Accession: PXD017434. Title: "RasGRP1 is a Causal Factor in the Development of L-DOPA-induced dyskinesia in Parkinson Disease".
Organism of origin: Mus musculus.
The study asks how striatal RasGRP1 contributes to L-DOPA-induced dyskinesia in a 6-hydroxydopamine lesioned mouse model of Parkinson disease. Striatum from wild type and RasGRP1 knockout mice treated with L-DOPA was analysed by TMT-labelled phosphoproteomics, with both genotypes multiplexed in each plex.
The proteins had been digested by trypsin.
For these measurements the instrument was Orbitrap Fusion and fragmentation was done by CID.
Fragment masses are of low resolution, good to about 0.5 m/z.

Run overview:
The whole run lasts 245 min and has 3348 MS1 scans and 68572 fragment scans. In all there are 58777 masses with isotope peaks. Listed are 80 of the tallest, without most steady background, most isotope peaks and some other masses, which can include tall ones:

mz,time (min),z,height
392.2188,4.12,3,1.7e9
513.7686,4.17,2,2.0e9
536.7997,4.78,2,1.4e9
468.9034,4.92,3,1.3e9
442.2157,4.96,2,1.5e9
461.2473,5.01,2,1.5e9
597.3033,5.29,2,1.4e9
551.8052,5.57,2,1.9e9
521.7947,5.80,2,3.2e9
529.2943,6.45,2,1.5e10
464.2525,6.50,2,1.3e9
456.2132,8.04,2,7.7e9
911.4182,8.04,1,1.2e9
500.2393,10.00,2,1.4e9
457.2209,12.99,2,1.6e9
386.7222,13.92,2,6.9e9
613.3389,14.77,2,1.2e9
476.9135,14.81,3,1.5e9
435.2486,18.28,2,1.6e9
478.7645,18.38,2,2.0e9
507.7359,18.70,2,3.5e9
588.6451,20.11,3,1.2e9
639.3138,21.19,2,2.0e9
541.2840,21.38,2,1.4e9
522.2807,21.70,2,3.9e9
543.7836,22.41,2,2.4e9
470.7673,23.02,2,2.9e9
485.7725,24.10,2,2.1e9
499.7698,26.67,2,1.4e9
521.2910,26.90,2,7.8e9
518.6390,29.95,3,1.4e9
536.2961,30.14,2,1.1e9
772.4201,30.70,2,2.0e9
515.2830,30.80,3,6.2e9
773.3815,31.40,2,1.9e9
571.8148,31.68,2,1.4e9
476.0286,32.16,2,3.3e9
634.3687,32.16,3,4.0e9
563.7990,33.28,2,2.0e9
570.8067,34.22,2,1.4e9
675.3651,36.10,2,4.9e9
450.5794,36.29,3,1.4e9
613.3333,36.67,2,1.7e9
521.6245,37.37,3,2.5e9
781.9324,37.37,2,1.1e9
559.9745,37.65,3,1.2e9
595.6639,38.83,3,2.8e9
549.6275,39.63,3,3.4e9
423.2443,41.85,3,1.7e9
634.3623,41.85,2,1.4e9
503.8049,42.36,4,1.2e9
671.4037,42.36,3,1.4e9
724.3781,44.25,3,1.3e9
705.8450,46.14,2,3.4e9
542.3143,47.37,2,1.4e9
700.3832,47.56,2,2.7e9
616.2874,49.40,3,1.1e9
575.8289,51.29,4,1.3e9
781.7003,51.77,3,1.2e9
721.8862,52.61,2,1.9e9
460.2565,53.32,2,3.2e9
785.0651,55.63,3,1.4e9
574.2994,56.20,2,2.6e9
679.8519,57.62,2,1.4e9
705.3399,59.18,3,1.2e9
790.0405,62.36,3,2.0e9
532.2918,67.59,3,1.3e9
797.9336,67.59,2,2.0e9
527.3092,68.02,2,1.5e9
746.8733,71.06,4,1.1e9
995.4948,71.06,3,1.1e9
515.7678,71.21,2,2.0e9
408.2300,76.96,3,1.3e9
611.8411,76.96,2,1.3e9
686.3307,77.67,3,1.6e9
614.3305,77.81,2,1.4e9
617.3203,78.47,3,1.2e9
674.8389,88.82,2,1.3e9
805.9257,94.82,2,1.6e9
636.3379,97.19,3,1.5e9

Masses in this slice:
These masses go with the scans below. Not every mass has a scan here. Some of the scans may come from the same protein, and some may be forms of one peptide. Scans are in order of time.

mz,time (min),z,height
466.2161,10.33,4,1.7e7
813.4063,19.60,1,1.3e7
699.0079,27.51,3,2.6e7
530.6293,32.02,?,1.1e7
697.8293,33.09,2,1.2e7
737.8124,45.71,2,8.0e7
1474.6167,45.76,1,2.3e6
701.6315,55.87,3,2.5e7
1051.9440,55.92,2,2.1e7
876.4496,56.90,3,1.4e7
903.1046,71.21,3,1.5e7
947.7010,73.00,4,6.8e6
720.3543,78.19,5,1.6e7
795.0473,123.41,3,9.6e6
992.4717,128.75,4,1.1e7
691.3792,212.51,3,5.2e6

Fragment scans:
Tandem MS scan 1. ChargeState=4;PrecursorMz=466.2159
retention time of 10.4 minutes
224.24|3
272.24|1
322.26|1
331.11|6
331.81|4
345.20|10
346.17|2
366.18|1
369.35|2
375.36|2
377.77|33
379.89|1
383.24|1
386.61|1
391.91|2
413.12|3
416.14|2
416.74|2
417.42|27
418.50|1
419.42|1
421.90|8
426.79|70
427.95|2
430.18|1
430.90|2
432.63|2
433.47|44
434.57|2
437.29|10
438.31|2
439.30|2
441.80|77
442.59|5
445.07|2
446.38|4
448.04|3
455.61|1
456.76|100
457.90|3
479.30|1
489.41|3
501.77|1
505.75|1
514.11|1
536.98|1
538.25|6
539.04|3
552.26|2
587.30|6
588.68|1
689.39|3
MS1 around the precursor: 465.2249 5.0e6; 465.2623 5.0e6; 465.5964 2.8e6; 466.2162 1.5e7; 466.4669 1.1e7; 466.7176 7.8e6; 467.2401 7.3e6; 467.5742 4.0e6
Matches:
  (tmt)-AHGGHPGS(ph)PRGS(ph)LSR [60%]
  (tmt)-AHGGHPGS(ph)PRGSLS(ph)R [35%]
Localization is not certain.
Fragment matches (first sequence):
224.24|3 <?>
272.24|1 <?>
322.26|1 <?>
331.11|6 <?>
331.81|4 <?>
345.20|10 <b5^2+>
346.17|2 <?>
366.18|1 <?>
369.35|2 <?>
375.36|2 <?>
377.77|33 <y7-H3PO4^2+>
379.89|1 <?>
383.24|1 <?>
386.61|1 <?>
391.91|2 <?>
413.12|3 <?>
416.14|2 <?>
416.74|2 <?>
417.42|27 <?>
418.50|1 <?>
419.42|1 <?>
421.90|8 <?>
426.79|70 <y7^2+>
427.95|2 <?>
430.18|1 <?>
430.90|2 <?>
432.63|2 <?>
433.47|44 <?>
434.57|2 <?>
437.29|10 <?>
438.31|2 <?>
439.30|2 <?>
441.80|77 <precursor-H3PO4^4+>
442.59|5 <?>
445.07|2 <?>
446.38|4 <?>
448.04|3 <?>
455.61|1 <?>
456.76|100 <b8-H3PO4^2+ or y12^3+>
457.90|3 <?>
479.30|1 <?>
489.41|3 <?>
501.77|1 <?>
505.75|1 <?>
514.11|1 <?>
536.98|1 <?>
538.25|6 <y10-H3PO4^2+>
539.04|3 <?>
552.26|2 <?>
587.30|6 <y10^2+>
588.68|1 <?>
689.39|3 <b5>

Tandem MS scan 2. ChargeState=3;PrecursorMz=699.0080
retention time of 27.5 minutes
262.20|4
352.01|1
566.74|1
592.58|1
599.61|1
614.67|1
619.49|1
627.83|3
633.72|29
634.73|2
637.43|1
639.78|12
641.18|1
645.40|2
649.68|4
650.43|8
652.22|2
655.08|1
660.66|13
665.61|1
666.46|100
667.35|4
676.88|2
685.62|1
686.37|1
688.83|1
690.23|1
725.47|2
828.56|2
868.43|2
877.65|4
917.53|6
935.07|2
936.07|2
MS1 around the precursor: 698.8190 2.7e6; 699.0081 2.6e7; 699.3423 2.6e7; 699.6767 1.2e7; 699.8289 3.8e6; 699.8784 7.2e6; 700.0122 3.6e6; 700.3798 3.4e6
Matches: unassigned

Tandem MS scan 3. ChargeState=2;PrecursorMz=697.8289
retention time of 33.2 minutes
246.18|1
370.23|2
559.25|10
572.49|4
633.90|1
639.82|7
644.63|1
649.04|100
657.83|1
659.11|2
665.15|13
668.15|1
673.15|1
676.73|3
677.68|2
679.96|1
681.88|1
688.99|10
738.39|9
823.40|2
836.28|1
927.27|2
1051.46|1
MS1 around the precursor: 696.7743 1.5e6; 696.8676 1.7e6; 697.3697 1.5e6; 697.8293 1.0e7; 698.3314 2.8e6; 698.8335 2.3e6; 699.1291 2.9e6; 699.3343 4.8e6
Matches:
  (tmt)-ASPSPS(ph)PSEAR [65%]
  (tmt)-AS(ph)PSPSPSEAR [25%]
Localization is not certain.
Fragment matches (first sequence):
246.18|1 <y2>
370.23|2 <?>
559.25|10 <y5>
572.49|4 <b4>
633.90|1 <?>
639.82|7 <?>
644.63|1 <?>
649.04|100 <precursor-H3PO4^2+>
657.83|1 <?>
659.11|2 <?>
665.15|13 <?>
668.15|1 <?>
673.15|1 <?>
676.73|3 <?>
677.68|2 <?>
679.96|1 <?>
681.88|1 <?>
688.99|10 <precursor-H2O^2+>
738.39|9 <b6-H3PO4>
823.40|2 <y7>
836.28|1 <?>
927.27|2 <?>
1051.46|1 <b9-H3PO4>

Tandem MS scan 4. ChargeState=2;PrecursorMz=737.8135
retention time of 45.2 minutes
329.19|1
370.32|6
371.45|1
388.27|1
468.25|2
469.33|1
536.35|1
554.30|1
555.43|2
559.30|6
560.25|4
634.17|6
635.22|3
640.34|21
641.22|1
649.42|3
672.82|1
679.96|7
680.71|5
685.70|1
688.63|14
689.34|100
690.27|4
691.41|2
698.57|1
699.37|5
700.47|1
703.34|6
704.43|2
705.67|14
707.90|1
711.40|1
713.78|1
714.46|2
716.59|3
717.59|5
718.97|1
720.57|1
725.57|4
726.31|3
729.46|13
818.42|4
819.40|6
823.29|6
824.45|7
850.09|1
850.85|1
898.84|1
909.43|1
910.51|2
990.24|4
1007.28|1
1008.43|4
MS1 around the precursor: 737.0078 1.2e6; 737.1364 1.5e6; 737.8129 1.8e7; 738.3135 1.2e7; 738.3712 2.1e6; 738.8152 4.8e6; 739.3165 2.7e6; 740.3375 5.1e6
Matches:
  (tmt)-AS(ph)PSPS(ph)PSEAR [95%]
Fragment matches:
329.19|1 <?>
370.32|6 <b2-H3PO4>
371.45|1 <b2-H3PO4 isotope>
388.27|1 <?>
468.25|2 <b2>
469.33|1 <?>
536.35|1 <?>
554.30|1 <b4-H3PO4>
555.43|2 <?>
559.30|6 <y5>
560.25|4 <?>
634.17|6 <b4-H2O>
635.22|3 <b4-H2O isotope>
640.34|21 <?>
641.22|1 <?>
649.42|3 <?>
672.82|1 <?>
679.96|7 <?>
680.71|5 <?>
685.70|1 <?>
688.63|14 <precursor-H3PO4^2+>
689.34|100 <?>
690.27|4 <?>
691.41|2 <?>
698.57|1 <?>
699.37|5 <?>
700.47|1 <?>
703.34|6 <?>
704.43|2 <?>
705.67|14 <?>
707.90|1 <?>
711.40|1 <?>
713.78|1 <?>
714.46|2 <?>
716.59|3 <?>
717.59|5 <?>
718.97|1 <?>
720.57|1 <?>
725.57|4 <?>
726.31|3 <y6>
729.46|13 <?>
818.42|4 <b6-H3PO4>
819.40|6 <?>
823.29|6 <y7>
824.45|7 <?>
850.09|1 <?>
850.85|1 <?>
898.84|1 <?>
909.43|1 <y9-H3PO4>
910.51|2 <?>
990.24|4 <?>
1007.28|1 <?>
1008.43|4 <?>

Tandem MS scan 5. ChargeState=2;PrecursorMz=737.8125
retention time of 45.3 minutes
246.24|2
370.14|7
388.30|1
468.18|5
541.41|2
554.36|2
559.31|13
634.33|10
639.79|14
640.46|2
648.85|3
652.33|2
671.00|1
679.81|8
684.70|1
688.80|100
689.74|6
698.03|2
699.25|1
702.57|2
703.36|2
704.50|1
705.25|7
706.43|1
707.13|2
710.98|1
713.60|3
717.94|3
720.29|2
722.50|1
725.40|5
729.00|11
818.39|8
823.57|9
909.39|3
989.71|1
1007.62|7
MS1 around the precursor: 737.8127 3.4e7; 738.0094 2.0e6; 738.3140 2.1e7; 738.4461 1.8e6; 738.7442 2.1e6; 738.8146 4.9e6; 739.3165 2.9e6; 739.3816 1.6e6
Same precursor as scan 4 and at about the same time. The peaks in common include that scan's b2, y5 and y7.
Matches:
  (tmt)-AS(ph)PSPS(ph)PSEAR [90%]
Fragment matches:
246.24|2 <?>
370.14|7 <b2-H3PO4>
388.30|1 <?>
468.18|5 <b2>
541.41|2 <?>
554.36|2 <b4-H3PO4>
559.31|13 <y5>
634.33|10 <b4-H2O>
639.79|14 <?>
640.46|2 <?>
648.85|3 <?>
652.33|2 <?>
671.00|1 <?>
679.81|8 <?>
684.70|1 <?>
688.80|100 <precursor-H3PO4^2+>
689.74|6 <?>
698.03|2 <?>
699.25|1 <?>
702.57|2 <?>
703.36|2 <?>
704.50|1 <?>
705.25|7 <?>
706.43|1 <?>
707.13|2 <?>
710.98|1 <?>
713.60|3 <?>
717.94|3 <?>
720.29|2 <?>
722.50|1 <?>
725.40|5 <y7-H3PO4>
729.00|11 <precursor-H2O^2+>
818.39|8 <b6-H3PO4>
823.57|9 <y7>
909.39|3 <y9-H3PO4>
989.71|1 <?>
1007.62|7 <y9>

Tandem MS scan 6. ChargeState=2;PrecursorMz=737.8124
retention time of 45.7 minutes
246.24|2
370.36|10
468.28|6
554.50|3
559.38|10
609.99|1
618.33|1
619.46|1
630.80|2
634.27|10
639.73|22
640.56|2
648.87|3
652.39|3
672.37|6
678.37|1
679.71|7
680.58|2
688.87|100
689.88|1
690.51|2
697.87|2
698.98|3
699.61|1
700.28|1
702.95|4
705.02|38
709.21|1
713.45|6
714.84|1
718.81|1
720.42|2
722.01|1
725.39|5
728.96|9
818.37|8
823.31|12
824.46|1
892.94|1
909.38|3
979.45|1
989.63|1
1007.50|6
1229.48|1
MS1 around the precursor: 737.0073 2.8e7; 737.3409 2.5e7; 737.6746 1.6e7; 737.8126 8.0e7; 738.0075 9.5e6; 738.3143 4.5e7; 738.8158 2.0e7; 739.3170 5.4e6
Same precursor as scan 5 and at about the same time. The peaks in common include that scan's b2, y5, y7 and y9.
Matches:
  (tmt)-AS(ph)PSPS(ph)PSEAR [90%]
Fragment matches:
246.24|2 <y2>
370.36|10 <b2-H3PO4>
468.28|6 <b2>
554.50|3 <b4-H3PO4>
559.38|10 <y5>
609.99|1 <?>
618.33|1 <?>
619.46|1 <?>
630.80|2 <?>
634.27|10 <b4-H2O>
639.73|22 <?>
640.56|2 <?>
648.87|3 <?>
652.39|3 <b4>
672.37|6 <?>
678.37|1 <?>
679.71|7 <?>
680.58|2 <?>
688.87|100 <precursor-H3PO4^2+>
689.88|1 <?>
690.51|2 <?>
697.87|2 <?>
698.98|3 <?>
699.61|1 <?>
700.28|1 <?>
702.95|4 <?>
705.02|38 <?>
709.21|1 <?>
713.45|6 <?>
714.84|1 <?>
718.81|1 <?>
720.42|2 <?>
722.01|1 <?>
725.39|5 <y7-H3PO4>
728.96|9 <precursor-H2O^2+>
818.37|8 <b6-H3PO4>
823.31|12 <y7>
824.46|1 <y7 isotope>
892.94|1 <?>
909.38|3 <y9-H3PO4>
979.45|1 <?>
989.63|1 <?>
1007.50|6 <y9>
1229.48|1 <?>

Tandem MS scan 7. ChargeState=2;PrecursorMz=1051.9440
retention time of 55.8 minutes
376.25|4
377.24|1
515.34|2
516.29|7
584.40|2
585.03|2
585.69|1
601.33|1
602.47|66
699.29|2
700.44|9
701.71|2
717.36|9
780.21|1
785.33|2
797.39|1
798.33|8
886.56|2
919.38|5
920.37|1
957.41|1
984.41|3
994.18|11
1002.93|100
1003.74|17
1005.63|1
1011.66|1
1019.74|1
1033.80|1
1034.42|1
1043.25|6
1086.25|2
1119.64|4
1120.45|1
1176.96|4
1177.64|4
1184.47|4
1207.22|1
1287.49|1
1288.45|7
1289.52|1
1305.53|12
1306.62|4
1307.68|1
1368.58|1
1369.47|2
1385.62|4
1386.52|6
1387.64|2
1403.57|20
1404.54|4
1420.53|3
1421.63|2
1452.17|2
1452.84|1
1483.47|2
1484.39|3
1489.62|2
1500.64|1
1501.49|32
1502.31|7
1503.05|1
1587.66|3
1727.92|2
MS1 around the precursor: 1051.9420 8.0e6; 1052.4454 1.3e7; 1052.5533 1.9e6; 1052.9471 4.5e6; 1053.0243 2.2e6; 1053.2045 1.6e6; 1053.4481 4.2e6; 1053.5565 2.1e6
Matches:
  (tmt)-GNDS(ph)DGEAESDDPEK(tmt) [99%]
Fragment matches:
376.25|4 <y1>
377.24|1 <y1 isotope>
515.34|2 <?>
516.29|7 <b3>
584.40|2 <?>
585.03|2 <?>
585.69|1 <?>
601.33|1 <?>
602.47|66 <y3>
699.29|2 <?>
700.44|9 <b5-H3PO4 or y4-NH3>
701.71|2 <?>
717.36|9 <y4>
780.21|1 <?>
785.33|2 <?>
797.39|1 <?>
798.33|8 <b5>
886.56|2 <b7-H3PO4>
919.38|5 <y6>
920.37|1 <y6 isotope>
957.41|1 <b8-H3PO4>
984.41|3 <b7>
994.18|11 <?>
1002.93|100 <precursor-H3PO4^2+>
1003.74|17 <?>
1005.63|1 <?>
1011.66|1 <?>
1019.74|1 <?>
1033.80|1 <?>
1034.42|1 <?>
1043.25|6 <precursor-H2O^2+>
1086.25|2 <?>
1119.64|4 <y8>
1120.45|1 <y8 isotope>
1176.96|4 <?>
1177.64|4 <?>
1184.47|4 <b9>
1207.22|1 <?>
1287.49|1 <?>
1288.45|7 <b11-H3PO4>
1289.52|1 <b11-H3PO4 isotope>
1305.53|12 <y10>
1306.62|4 <y10 isotope>
1307.68|1 <?>
1368.58|1 <?>
1369.47|2 <?>
1385.62|4 <?>
1386.52|6 <b11>
1387.64|2 <b11 isotope>
1403.57|20 <b12-H3PO4>
1404.54|4 <b12-H3PO4 isotope>
1420.53|3 <y11>
1421.63|2 <y11 isotope>
1452.17|2 <?>
1452.84|1 <?>
1483.47|2 <b12-H2O>
1484.39|3 <b12-NH3>
1489.62|2 <y12-H3PO4>
1500.64|1 <b13-H3PO4>
1501.49|32 <b12>
1502.31|7 <b12 isotope>
1503.05|1 <?>
1587.66|3 <y12>
1727.92|2 <?>

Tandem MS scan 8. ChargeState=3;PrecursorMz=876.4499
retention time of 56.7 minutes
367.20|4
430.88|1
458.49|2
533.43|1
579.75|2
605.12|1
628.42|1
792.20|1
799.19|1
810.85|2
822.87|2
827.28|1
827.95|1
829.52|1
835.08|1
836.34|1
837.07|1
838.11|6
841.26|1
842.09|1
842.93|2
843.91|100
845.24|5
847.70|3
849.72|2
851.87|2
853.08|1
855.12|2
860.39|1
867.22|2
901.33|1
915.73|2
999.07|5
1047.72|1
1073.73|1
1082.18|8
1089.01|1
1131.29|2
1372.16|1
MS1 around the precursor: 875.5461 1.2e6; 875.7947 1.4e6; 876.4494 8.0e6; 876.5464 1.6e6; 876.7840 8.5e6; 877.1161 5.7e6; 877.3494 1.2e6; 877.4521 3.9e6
Matches:
  (tmt)-HPS(ph)SQLAGPGVEGGEGTQK(tmt)PR [75%]
  (tmt)-HPSS(ph)QLAGPGVEGGEGTQK(tmt)PR [15%]
Localization is not certain.
Fragment matches (first sequence):
367.20|4 <b1>
430.88|1 <?>
458.49|2 <?>
533.43|1 <?>
579.75|2 <?>
605.12|1 <?>
628.42|1 <?>
792.20|1 <?>
799.19|1 <?>
810.85|2 <?>
822.87|2 <?>
827.28|1 <?>
827.95|1 <?>
829.52|1 <?>
835.08|1 <?>
836.34|1 <?>
837.07|1 <?>
838.11|6 <?>
841.26|1 <?>
842.09|1 <?>
842.93|2 <?>
843.91|100 <precursor-H3PO4^3+>
845.24|5 <?>
847.70|3 <?>
849.72|2 <?>
851.87|2 <?>
853.08|1 <?>
855.12|2 <?>
860.39|1 <?>
867.22|2 <?>
901.33|1 <?>
915.73|2 <y6>
999.07|5 <y18^2+>
1047.72|1 <?>
1073.73|1 <?>
1082.18|8 <y20-H3PO4^2+>
1089.01|1 <?>
1131.29|2 <y20^2+>
1372.16|1 <?>

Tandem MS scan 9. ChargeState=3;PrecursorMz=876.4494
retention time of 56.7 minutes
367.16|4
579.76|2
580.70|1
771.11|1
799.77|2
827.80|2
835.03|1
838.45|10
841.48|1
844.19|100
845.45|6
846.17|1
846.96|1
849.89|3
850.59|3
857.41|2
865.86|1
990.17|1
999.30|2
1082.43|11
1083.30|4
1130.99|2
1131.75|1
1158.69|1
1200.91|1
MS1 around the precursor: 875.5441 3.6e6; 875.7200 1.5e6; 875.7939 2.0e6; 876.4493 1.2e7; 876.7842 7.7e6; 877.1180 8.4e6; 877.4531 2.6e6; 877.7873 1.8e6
Matches:
  (tmt)-HPSS(ph)QLAGPGVEGGEGTQK(tmt)PR [45%]
  (tmt)-HPS(ph)SQLAGPGVEGGEGTQK(tmt)PR [45%]
Localization is not certain.
Fragment matches (first sequence):
367.16|4 <b1>
579.76|2 <y9^2+>
580.70|1 <?>
771.11|1 <?>
799.77|2 <y14^2+>
827.80|2 <?>
835.03|1 <?>
838.45|10 <?>
841.48|1 <?>
844.19|100 <precursor-H3PO4^3+>
845.45|6 <?>
846.17|1 <?>
846.96|1 <?>
849.89|3 <?>
850.59|3 <?>
857.41|2 <?>
865.86|1 <?>
990.17|1 <?>
999.30|2 <?>
1082.43|11 <y19^2+>
1083.30|4 <?>
1130.99|2 <?>
1131.75|1 <?>
1158.69|1 <?>
1200.91|1 <?>

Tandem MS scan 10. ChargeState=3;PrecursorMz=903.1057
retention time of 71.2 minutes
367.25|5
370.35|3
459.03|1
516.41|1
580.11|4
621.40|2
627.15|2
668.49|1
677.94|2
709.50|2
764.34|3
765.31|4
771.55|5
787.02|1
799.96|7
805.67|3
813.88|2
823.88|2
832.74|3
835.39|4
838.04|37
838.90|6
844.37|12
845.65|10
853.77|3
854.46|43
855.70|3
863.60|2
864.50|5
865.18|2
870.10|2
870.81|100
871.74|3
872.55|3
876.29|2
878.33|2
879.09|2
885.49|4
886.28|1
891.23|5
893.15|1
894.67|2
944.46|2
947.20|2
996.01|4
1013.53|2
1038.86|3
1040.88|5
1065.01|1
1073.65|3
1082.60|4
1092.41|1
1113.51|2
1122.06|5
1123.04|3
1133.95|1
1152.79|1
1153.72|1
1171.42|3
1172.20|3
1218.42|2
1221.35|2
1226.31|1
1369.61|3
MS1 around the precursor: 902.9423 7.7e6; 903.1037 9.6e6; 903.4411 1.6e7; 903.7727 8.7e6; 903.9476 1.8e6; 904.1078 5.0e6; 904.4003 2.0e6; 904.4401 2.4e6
Matches:
  (tmt)-HPS(ph)SQLAGPGVEGGEGT(ph)QK(tmt)PR [50%]
  (tmt)-HPSS(ph)QLAGPGVEGGEGT(ph)QK(tmt)PR [30%]
  (tmt)-HPS(ph)S(ph)QLAGPGVEGGEGTQK(tmt)PR [10%]
Localization is not certain.
Fragment matches (first sequence):
367.25|5 <b1>
370.35|3 <?>
459.03|1 <?>
516.41|1 <?>
580.11|4 <?>
621.40|2 <?>
627.15|2 <?>
668.49|1 <?>
677.94|2 <?>
709.50|2 <?>
764.34|3 <?>
765.31|4 <?>
771.55|5 <?>
787.02|1 <?>
799.96|7 <?>
805.67|3 <?>
813.88|2 <?>
823.88|2 <?>
832.74|3 <?>
835.39|4 <?>
838.04|37 <?>
838.90|6 <?>
844.37|12 <?>
845.65|10 <?>
853.77|3 <?>
854.46|43 <?>
855.70|3 <?>
863.60|2 <?>
864.50|5 <?>
865.18|2 <?>
870.10|2 <?>
870.81|100 <precursor-H3PO4^3+>
871.74|3 <?>
872.55|3 <?>
876.29|2 <?>
878.33|2 <?>
879.09|2 <?>
885.49|4 <b16^2+>
886.28|1 <?>
891.23|5 <?>
893.15|1 <?>
894.67|2 <?>
944.46|2 <?>
947.20|2 <?>
996.01|4 <?>
1013.53|2 <b7-NH3>
1038.86|3 <?>
1040.88|5 <?>
1065.01|1 <?>
1073.65|3 <y19-H3PO4^2+>
1082.60|4 <?>
1092.41|1 <?>
1113.51|2 <?>
1122.06|5 <y20-H3PO4^2+>
1123.04|3 <?>
1133.95|1 <?>
1152.79|1 <?>
1153.72|1 <?>
1171.42|3 <?>
1172.20|3 <?>
1218.42|2 <?>
1221.35|2 <?>
1226.31|1 <?>
1369.61|3 <?>

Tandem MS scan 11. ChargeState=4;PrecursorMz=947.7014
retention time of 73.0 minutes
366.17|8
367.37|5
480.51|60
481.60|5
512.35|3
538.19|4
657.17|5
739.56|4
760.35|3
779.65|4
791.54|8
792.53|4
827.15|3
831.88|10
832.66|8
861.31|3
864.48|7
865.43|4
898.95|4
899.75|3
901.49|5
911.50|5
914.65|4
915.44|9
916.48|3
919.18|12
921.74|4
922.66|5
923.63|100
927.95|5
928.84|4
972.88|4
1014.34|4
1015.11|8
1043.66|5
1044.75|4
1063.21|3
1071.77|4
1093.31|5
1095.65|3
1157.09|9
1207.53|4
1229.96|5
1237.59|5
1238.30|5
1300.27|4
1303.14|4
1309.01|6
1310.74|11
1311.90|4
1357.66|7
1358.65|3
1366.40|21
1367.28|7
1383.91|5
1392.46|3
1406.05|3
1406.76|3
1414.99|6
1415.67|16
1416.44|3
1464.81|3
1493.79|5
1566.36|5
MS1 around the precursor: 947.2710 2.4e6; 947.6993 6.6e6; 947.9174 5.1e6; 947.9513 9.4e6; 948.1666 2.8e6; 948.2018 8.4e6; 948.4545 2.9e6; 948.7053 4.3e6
Matches:
  (tmt)-EEQSGPVDEK(tmt)GNDS(ph)DGEAESDDPEK(tmt)K(tmt) [95%]
Fragment matches:
366.17|8 <?>
367.37|5 <?>
480.51|60 <y4^2+>
481.60|5 <?>
512.35|3 <?>
538.19|4 <?>
657.17|5 <?>
739.56|4 <?>
760.35|3 <b5>
779.65|4 <?>
791.54|8 <?>
792.53|4 <?>
827.15|3 <?>
831.88|10 <y11^2+>
832.66|8 <?>
861.31|3 <?>
864.48|7 <?>
865.43|4 <?>
898.95|4 <?>
899.75|3 <?>
901.49|5 <?>
911.50|5 <?>
914.65|4 <?>
915.44|9 <?>
916.48|3 <?>
919.18|12 <?>
921.74|4 <?>
922.66|5 <b13^2+>
923.63|100 <precursor-H3PO4^4+>
927.95|5 <?>
928.84|4 <?>
972.88|4 <y13^2+>
1014.34|4 <b15-H3PO4^2+>
1015.11|8 <?>
1043.66|5 <?>
1044.75|4 <?>
1063.21|3 <?>
1071.77|4 <?>
1093.31|5 <?>
1095.65|3 <?>
1157.09|9 <?>
1207.53|4 <b19-H3PO4^2+>
1229.96|5 <?>
1237.59|5 <?>
1238.30|5 <?>
1300.27|4 <b20^2+>
1303.14|4 <?>
1309.01|6 <?>
1310.74|11 <?>
1311.90|4 <?>
1357.66|7 <b21^2+>
1358.65|3 <?>
1366.40|21 <b22-H3PO4^2+>
1367.28|7 <?>
1383.91|5 <?>
1392.46|3 <?>
1406.05|3 <?>
1406.76|3 <?>
1414.99|6 <?>
1415.67|16 <?>
1416.44|3 <?>
1464.81|3 <?>
1493.79|5 <?>
1566.36|5 <?>

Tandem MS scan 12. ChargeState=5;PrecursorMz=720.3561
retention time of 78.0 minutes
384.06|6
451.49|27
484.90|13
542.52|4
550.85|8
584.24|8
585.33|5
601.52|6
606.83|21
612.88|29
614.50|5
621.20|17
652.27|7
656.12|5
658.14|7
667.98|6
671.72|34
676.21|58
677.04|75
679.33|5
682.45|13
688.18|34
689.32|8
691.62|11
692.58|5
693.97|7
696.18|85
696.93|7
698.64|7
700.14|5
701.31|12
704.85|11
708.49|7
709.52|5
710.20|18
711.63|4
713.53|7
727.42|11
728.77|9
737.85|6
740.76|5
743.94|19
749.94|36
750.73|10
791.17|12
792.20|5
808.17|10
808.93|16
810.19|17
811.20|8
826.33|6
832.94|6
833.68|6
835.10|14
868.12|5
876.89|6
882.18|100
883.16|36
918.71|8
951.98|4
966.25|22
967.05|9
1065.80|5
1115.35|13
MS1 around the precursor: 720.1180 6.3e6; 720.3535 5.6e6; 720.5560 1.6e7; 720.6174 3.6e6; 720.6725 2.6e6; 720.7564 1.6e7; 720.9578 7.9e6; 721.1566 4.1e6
Matches:
  (tmt)-SLEPS(ph)ENVHGAGGAFPASQTPSK(tmt)PASADGHR [65%]
  (tmt)-S(ph)LEPSENVHGAGGAFPASQTPSK(tmt)PASADGHR [20%]
Localization is not certain.
Fragment matches (first sequence):
384.06|6 <?>
451.49|27 <?>
484.90|13 <?>
542.52|4 <?>
550.85|8 <?>
584.24|8 <?>
585.33|5 <?>
601.52|6 <?>
606.83|21 <?>
612.88|29 <y16^3+>
614.50|5 <?>
621.20|17 <?>
652.27|7 <?>
656.12|5 <?>
658.14|7 <?>
667.98|6 <?>
671.72|34 <?>
676.21|58 <?>
677.04|75 <?>
679.33|5 <?>
682.45|13 <?>
688.18|34 <?>
689.32|8 <?>
691.62|11 <?>
692.58|5 <?>
693.97|7 <?>
696.18|85 <?>
696.93|7 <?>
698.64|7 <?>
700.14|5 <?>
701.31|12 <?>
704.85|11 <?>
708.49|7 <?>
709.52|5 <?>
710.20|18 <?>
711.63|4 <?>
713.53|7 <y7>
727.42|11 <?>
728.77|9 <?>
737.85|6 <?>
740.76|5 <?>
743.94|19 <?>
749.94|36 <?>
750.73|10 <?>
791.17|12 <y13^2+>
792.20|5 <?>
808.17|10 <?>
808.93|16 <?>
810.19|17 <y8>
811.20|8 <y8 isotope>
826.33|6 <?>
832.94|6 <b15-H3PO4^2+>
833.68|6 <?>
835.10|14 <?>
868.12|5 <?>
876.89|6 <?>
882.18|100 <b15^2+>
883.16|36 <?>
918.71|8 <y16^2+>
951.98|4 <?>
966.25|22 <b17^2+>
967.05|9 <?>
1065.80|5 <?>
1115.35|13 <?>

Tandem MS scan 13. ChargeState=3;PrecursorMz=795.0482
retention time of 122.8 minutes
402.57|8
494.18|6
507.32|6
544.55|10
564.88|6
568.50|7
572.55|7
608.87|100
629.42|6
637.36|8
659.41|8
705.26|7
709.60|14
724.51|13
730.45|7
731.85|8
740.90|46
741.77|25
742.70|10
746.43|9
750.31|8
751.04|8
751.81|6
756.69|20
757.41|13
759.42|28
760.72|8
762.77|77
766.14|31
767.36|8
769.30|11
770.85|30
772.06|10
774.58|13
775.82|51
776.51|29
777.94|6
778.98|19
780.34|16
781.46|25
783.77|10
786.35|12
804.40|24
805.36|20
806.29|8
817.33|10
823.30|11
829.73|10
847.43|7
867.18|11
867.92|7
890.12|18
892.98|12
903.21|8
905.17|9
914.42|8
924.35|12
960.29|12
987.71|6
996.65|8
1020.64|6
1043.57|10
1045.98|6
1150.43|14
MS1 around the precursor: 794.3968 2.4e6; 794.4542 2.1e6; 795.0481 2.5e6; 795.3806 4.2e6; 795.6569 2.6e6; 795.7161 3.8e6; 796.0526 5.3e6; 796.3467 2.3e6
Matches: not identified

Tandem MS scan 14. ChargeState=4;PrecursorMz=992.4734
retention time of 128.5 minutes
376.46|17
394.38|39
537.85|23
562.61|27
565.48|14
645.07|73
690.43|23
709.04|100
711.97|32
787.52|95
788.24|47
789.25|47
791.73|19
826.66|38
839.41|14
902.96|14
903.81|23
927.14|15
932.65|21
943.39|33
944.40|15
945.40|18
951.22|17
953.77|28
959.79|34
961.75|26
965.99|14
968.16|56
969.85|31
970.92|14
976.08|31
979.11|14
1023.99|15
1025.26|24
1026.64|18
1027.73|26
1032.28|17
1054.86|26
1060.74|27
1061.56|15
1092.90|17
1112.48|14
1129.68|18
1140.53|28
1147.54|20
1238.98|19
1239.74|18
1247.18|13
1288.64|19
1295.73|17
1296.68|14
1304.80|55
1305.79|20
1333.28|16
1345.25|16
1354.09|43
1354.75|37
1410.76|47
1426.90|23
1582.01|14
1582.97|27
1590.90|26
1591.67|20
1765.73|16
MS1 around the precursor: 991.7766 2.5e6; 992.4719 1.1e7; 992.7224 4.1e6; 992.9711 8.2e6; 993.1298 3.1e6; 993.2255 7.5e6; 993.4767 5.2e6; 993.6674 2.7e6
Matches:
  (tmt)-REESPMDVDQPS(ph)PSAQDTQSIVISDGTPQGEK(tmt) [85%]
  (tmt)-REESPMDVDQPSPS(ph)AQDTQSIVISDGTPQGEK(tmt) [10%]
Localization is not certain.
Fragment matches (first sequence):
376.46|17 <y1>
394.38|39 <y5^2+>
537.85|23 <b7^2+>
562.61|27 <y3>
565.48|14 <?>
645.07|73 <b9^2+>
690.43|23 <y4>
709.04|100 <b10^2+>
711.97|32 <?>
787.52|95 <y5>
788.24|47 <?>
789.25|47 <?>
791.73|19 <?>
826.66|38 <?>
839.41|14 <?>
902.96|14 <?>
903.81|23 <?>
927.14|15 <?>
932.65|21 <?>
943.39|33 <?>
944.40|15 <?>
945.40|18 <?>
951.22|17 <?>
953.77|28 <?>
959.79|34 <b6>
961.75|26 <?>
965.99|14 <?>
968.16|56 <precursor-H3PO4^4+>
969.85|31 <?>
970.92|14 <?>
976.08|31 <?>
979.11|14 <?>
1023.99|15 <?>
1025.26|24 <?>
1026.64|18 <?>
1027.73|26 <?>
1032.28|17 <?>
1054.86|26 <?>
1060.74|27 <y8>
1061.56|15 <y8 isotope>
1092.90|17 <?>
1112.48|14 <?>
1129.68|18 <y9-H2O>
1140.53|28 <b18^2+>
1147.54|20 <y9>
1238.98|19 <?>
1239.74|18 <?>
1247.18|13 <?>
1288.64|19 <b9>
1295.73|17 <b21-H2O^2+>
1296.68|14 <?>
1304.80|55 <b21^2+>
1305.79|20 <?>
1333.28|16 <?>
1345.25|16 <b22-H2O^2+>
1354.09|43 <b22^2+>
1354.75|37 <?>
1410.76|47 <b23^2+>
1426.90|23 <?>
1582.01|14 <b27-H2O^2+>
1582.97|27 <b12-H3PO4>
1590.90|26 <?>
1591.67|20 <?>
1765.73|16 <?>

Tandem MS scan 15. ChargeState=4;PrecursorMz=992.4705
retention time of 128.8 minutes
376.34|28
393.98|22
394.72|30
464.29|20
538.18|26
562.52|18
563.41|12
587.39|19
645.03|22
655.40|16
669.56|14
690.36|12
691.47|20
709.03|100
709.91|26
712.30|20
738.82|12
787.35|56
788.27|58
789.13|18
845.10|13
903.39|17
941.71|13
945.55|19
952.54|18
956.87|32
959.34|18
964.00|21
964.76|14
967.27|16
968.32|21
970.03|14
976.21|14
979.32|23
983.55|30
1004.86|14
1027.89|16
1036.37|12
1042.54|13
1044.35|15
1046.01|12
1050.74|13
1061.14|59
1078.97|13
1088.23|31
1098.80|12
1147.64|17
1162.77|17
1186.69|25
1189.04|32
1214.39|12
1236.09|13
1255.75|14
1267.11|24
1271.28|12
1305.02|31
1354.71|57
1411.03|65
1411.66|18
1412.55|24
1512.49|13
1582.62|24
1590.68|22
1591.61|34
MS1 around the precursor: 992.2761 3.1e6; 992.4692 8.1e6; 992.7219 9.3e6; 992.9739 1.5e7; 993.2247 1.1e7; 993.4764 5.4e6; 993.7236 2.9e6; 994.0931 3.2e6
Same precursor as scan 14 and at about the same time. The peaks in common include scan 14's b10^2+, b23^2+, y1, y3, y4, y5, y5^2+ and y9.
Matches:
  (tmt)-REESPMDVDQPS(ph)PSAQDTQSIVISDGTPQGEK(tmt) [55%]
  (tmt)-REESPMDVDQPSPS(ph)AQDTQSIVISDGTPQGEK(tmt) [20%]
  (tmt)-REESPMDVDQPSPSAQDTQS(ph)IVISDGTPQGEK(tmt) [5%]
Localization is not certain.
Fragment matches (first sequence):
376.34|28 <y1>
393.98|22 <?>
394.72|30 <y5^2+>
464.29|20 <?>
538.18|26 <?>
562.52|18 <y3>
563.41|12 <?>
587.39|19 <b8^2+>
645.03|22 <b9^2+>
655.40|16 <?>
669.56|14 <?>
690.36|12 <y4>
691.47|20 <?>
709.03|100 <b10^2+>
709.91|26 <?>
712.30|20 <?>
738.82|12 <?>
787.35|56 <y5>
788.27|58 <?>
789.13|18 <?>
845.10|13 <?>
903.39|17 <?>
941.71|13 <?>
945.55|19 <y7>
952.54|18 <y16^2+>
956.87|32 <?>
959.34|18 <b6>
964.00|21 <?>
964.76|14 <?>
967.27|16 <?>
968.32|21 <?>
970.03|14 <?>
976.21|14 <?>
979.32|23 <?>
983.55|30 <b16-H3PO4^2+>
1004.86|14 <?>
1027.89|16 <?>
1036.37|12 <?>
1042.54|13 <y8-H2O>
1044.35|15 <?>
1046.01|12 <?>
1050.74|13 <?>
1061.14|59 <?>
1078.97|13 <?>
1088.23|31 <?>
1098.80|12 <?>
1147.64|17 <y9>
1162.77|17 <?>
1186.69|25 <?>
1189.04|32 <?>
1214.39|12 <?>
1236.09|13 <?>
1255.75|14 <b21-H3PO4^2+>
1267.11|24 <?>
1271.28|12 <?>
1305.02|31 <b21^2+ or b22-H3PO4^2+>
1354.71|57 <?>
1411.03|65 <b23^2+>
1411.66|18 <?>
1412.55|24 <?>
1512.49|13 <?>
1582.62|24 <?>
1590.68|22 <b27^2+ or b28-H3PO4^2+>
1591.61|34 <?>

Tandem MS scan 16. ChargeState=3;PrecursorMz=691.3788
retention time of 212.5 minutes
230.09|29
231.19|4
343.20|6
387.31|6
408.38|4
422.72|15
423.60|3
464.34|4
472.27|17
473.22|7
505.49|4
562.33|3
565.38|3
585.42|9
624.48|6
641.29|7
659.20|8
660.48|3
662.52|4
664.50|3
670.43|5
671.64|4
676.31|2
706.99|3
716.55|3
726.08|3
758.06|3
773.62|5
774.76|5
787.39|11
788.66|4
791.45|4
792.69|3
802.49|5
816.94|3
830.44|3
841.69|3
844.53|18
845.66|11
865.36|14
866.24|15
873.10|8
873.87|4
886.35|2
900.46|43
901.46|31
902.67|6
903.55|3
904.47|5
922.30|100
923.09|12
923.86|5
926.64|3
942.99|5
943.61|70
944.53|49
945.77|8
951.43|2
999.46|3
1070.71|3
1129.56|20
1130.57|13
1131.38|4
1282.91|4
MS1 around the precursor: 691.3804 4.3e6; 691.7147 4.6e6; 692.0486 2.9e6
Matches:
  (tmt)-ETSLLAVPGALS(ph)PLAIPN [99%]
Fragment matches:
230.09|29 <y2>
231.19|4 <?>
343.20|6 <y3>
387.31|6 <?>
408.38|4 <?>
422.72|15 <b6^2+>
423.60|3 <?>
464.34|4 <?>
472.27|17 <b7^2+>
473.22|7 <?>
505.49|4 <?>
562.33|3 <?>
565.38|3 <?>
585.42|9 <?>
624.48|6 <y6>
641.29|7 <?>
659.20|8 <?>
660.48|3 <b4>
662.52|4 <?>
664.50|3 <?>
670.43|5 <?>
671.64|4 <?>
676.31|2 <?>
706.99|3 <?>
716.55|3 <?>
726.08|3 <?>
758.06|3 <?>
773.62|5 <?>
774.76|5 <?>
787.39|11 <?>
788.66|4 <?>
791.45|4 <y7>
792.69|3 <?>
802.49|5 <?>
816.94|3 <?>
830.44|3 <?>
841.69|3 <?>
844.53|18 <b6>
845.66|11 <b6 isotope>
865.36|14 <b15^2+>
866.24|15 <?>
873.10|8 <b16-H3PO4^2+>
873.87|4 <?>
886.35|2 <?>
900.46|43 <?>
901.46|31 <?>
902.67|6 <?>
903.55|3 <?>
904.47|5 <y8>
922.30|100 <b16^2+>
923.09|12 <?>
923.86|5 <?>
926.64|3 <?>
942.99|5 <?>
943.61|70 <b7>
944.53|49 <b7 isotope>
945.77|8 <?>
951.43|2 <?>
999.46|3 <?>
1070.71|3 <?>
1129.56|20 <y11>
1130.57|13 <y11 isotope>
1131.38|4 <?>
1282.91|4 <?>

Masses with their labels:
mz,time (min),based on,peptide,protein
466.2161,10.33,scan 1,(tmt)-AHGGHPGS(ph)PRGS(ph)LSR (site uncertain),Prrt2
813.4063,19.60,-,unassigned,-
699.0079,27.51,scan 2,unassigned,-
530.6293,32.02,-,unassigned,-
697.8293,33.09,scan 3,(tmt)-ASPSPS(ph)PSEAR (site uncertain),Prrt2
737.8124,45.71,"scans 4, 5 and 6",(tmt)-AS(ph)PSPS(ph)PSEAR,Prrt2
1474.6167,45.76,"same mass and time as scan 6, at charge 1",(tmt)-AS(ph)PSPS(ph)PSEAR,Prrt2
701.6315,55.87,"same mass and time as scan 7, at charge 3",(tmt)-GNDS(ph)DGEAESDDPEK(tmt),Vps4b
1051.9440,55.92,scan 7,(tmt)-GNDS(ph)DGEAESDDPEK(tmt),Vps4b
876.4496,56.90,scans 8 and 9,(tmt)-HPS(ph)SQLAGPGVEGGEGTQK(tmt)PR (site uncertain),Prrt2
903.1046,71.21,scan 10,(tmt)-HPS(ph)SQLAGPGVEGGEGT(ph)QK(tmt)PR (site uncertain),Prrt2
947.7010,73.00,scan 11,(tmt)-EEQSGPVDEK(tmt)GNDS(ph)DGEAESDDPEK(tmt)K(tmt),Vps4b
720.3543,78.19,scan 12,(tmt)-SLEPS(ph)ENVHGAGGAFPASQTPSK(tmt)PASADGHR (site uncertain),Src
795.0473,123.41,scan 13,unassigned,-
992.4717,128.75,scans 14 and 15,(tmt)-REESPMDVDQPS(ph)PSAQDTQSIVISDGTPQGEK(tmt) (site uncertain),Huwe1
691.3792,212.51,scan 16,(tmt)-ETSLLAVPGALS(ph)PLAIPN,Ptbp2

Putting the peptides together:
- Scans 1, 3, 4, 5, 6, 8, 9 and 10: 3 peptides of Proline-rich transmembrane protein 2 (Prrt2, E9PUL5). These scans cover residues 97-107 and 237-272 of its 346 residues.
- Scans 7 and 11: 2 peptides of Vacuolar protein sorting-associated protein 4B (Vps4b, P46467). These scans cover residues 89-114 of its 444 residues.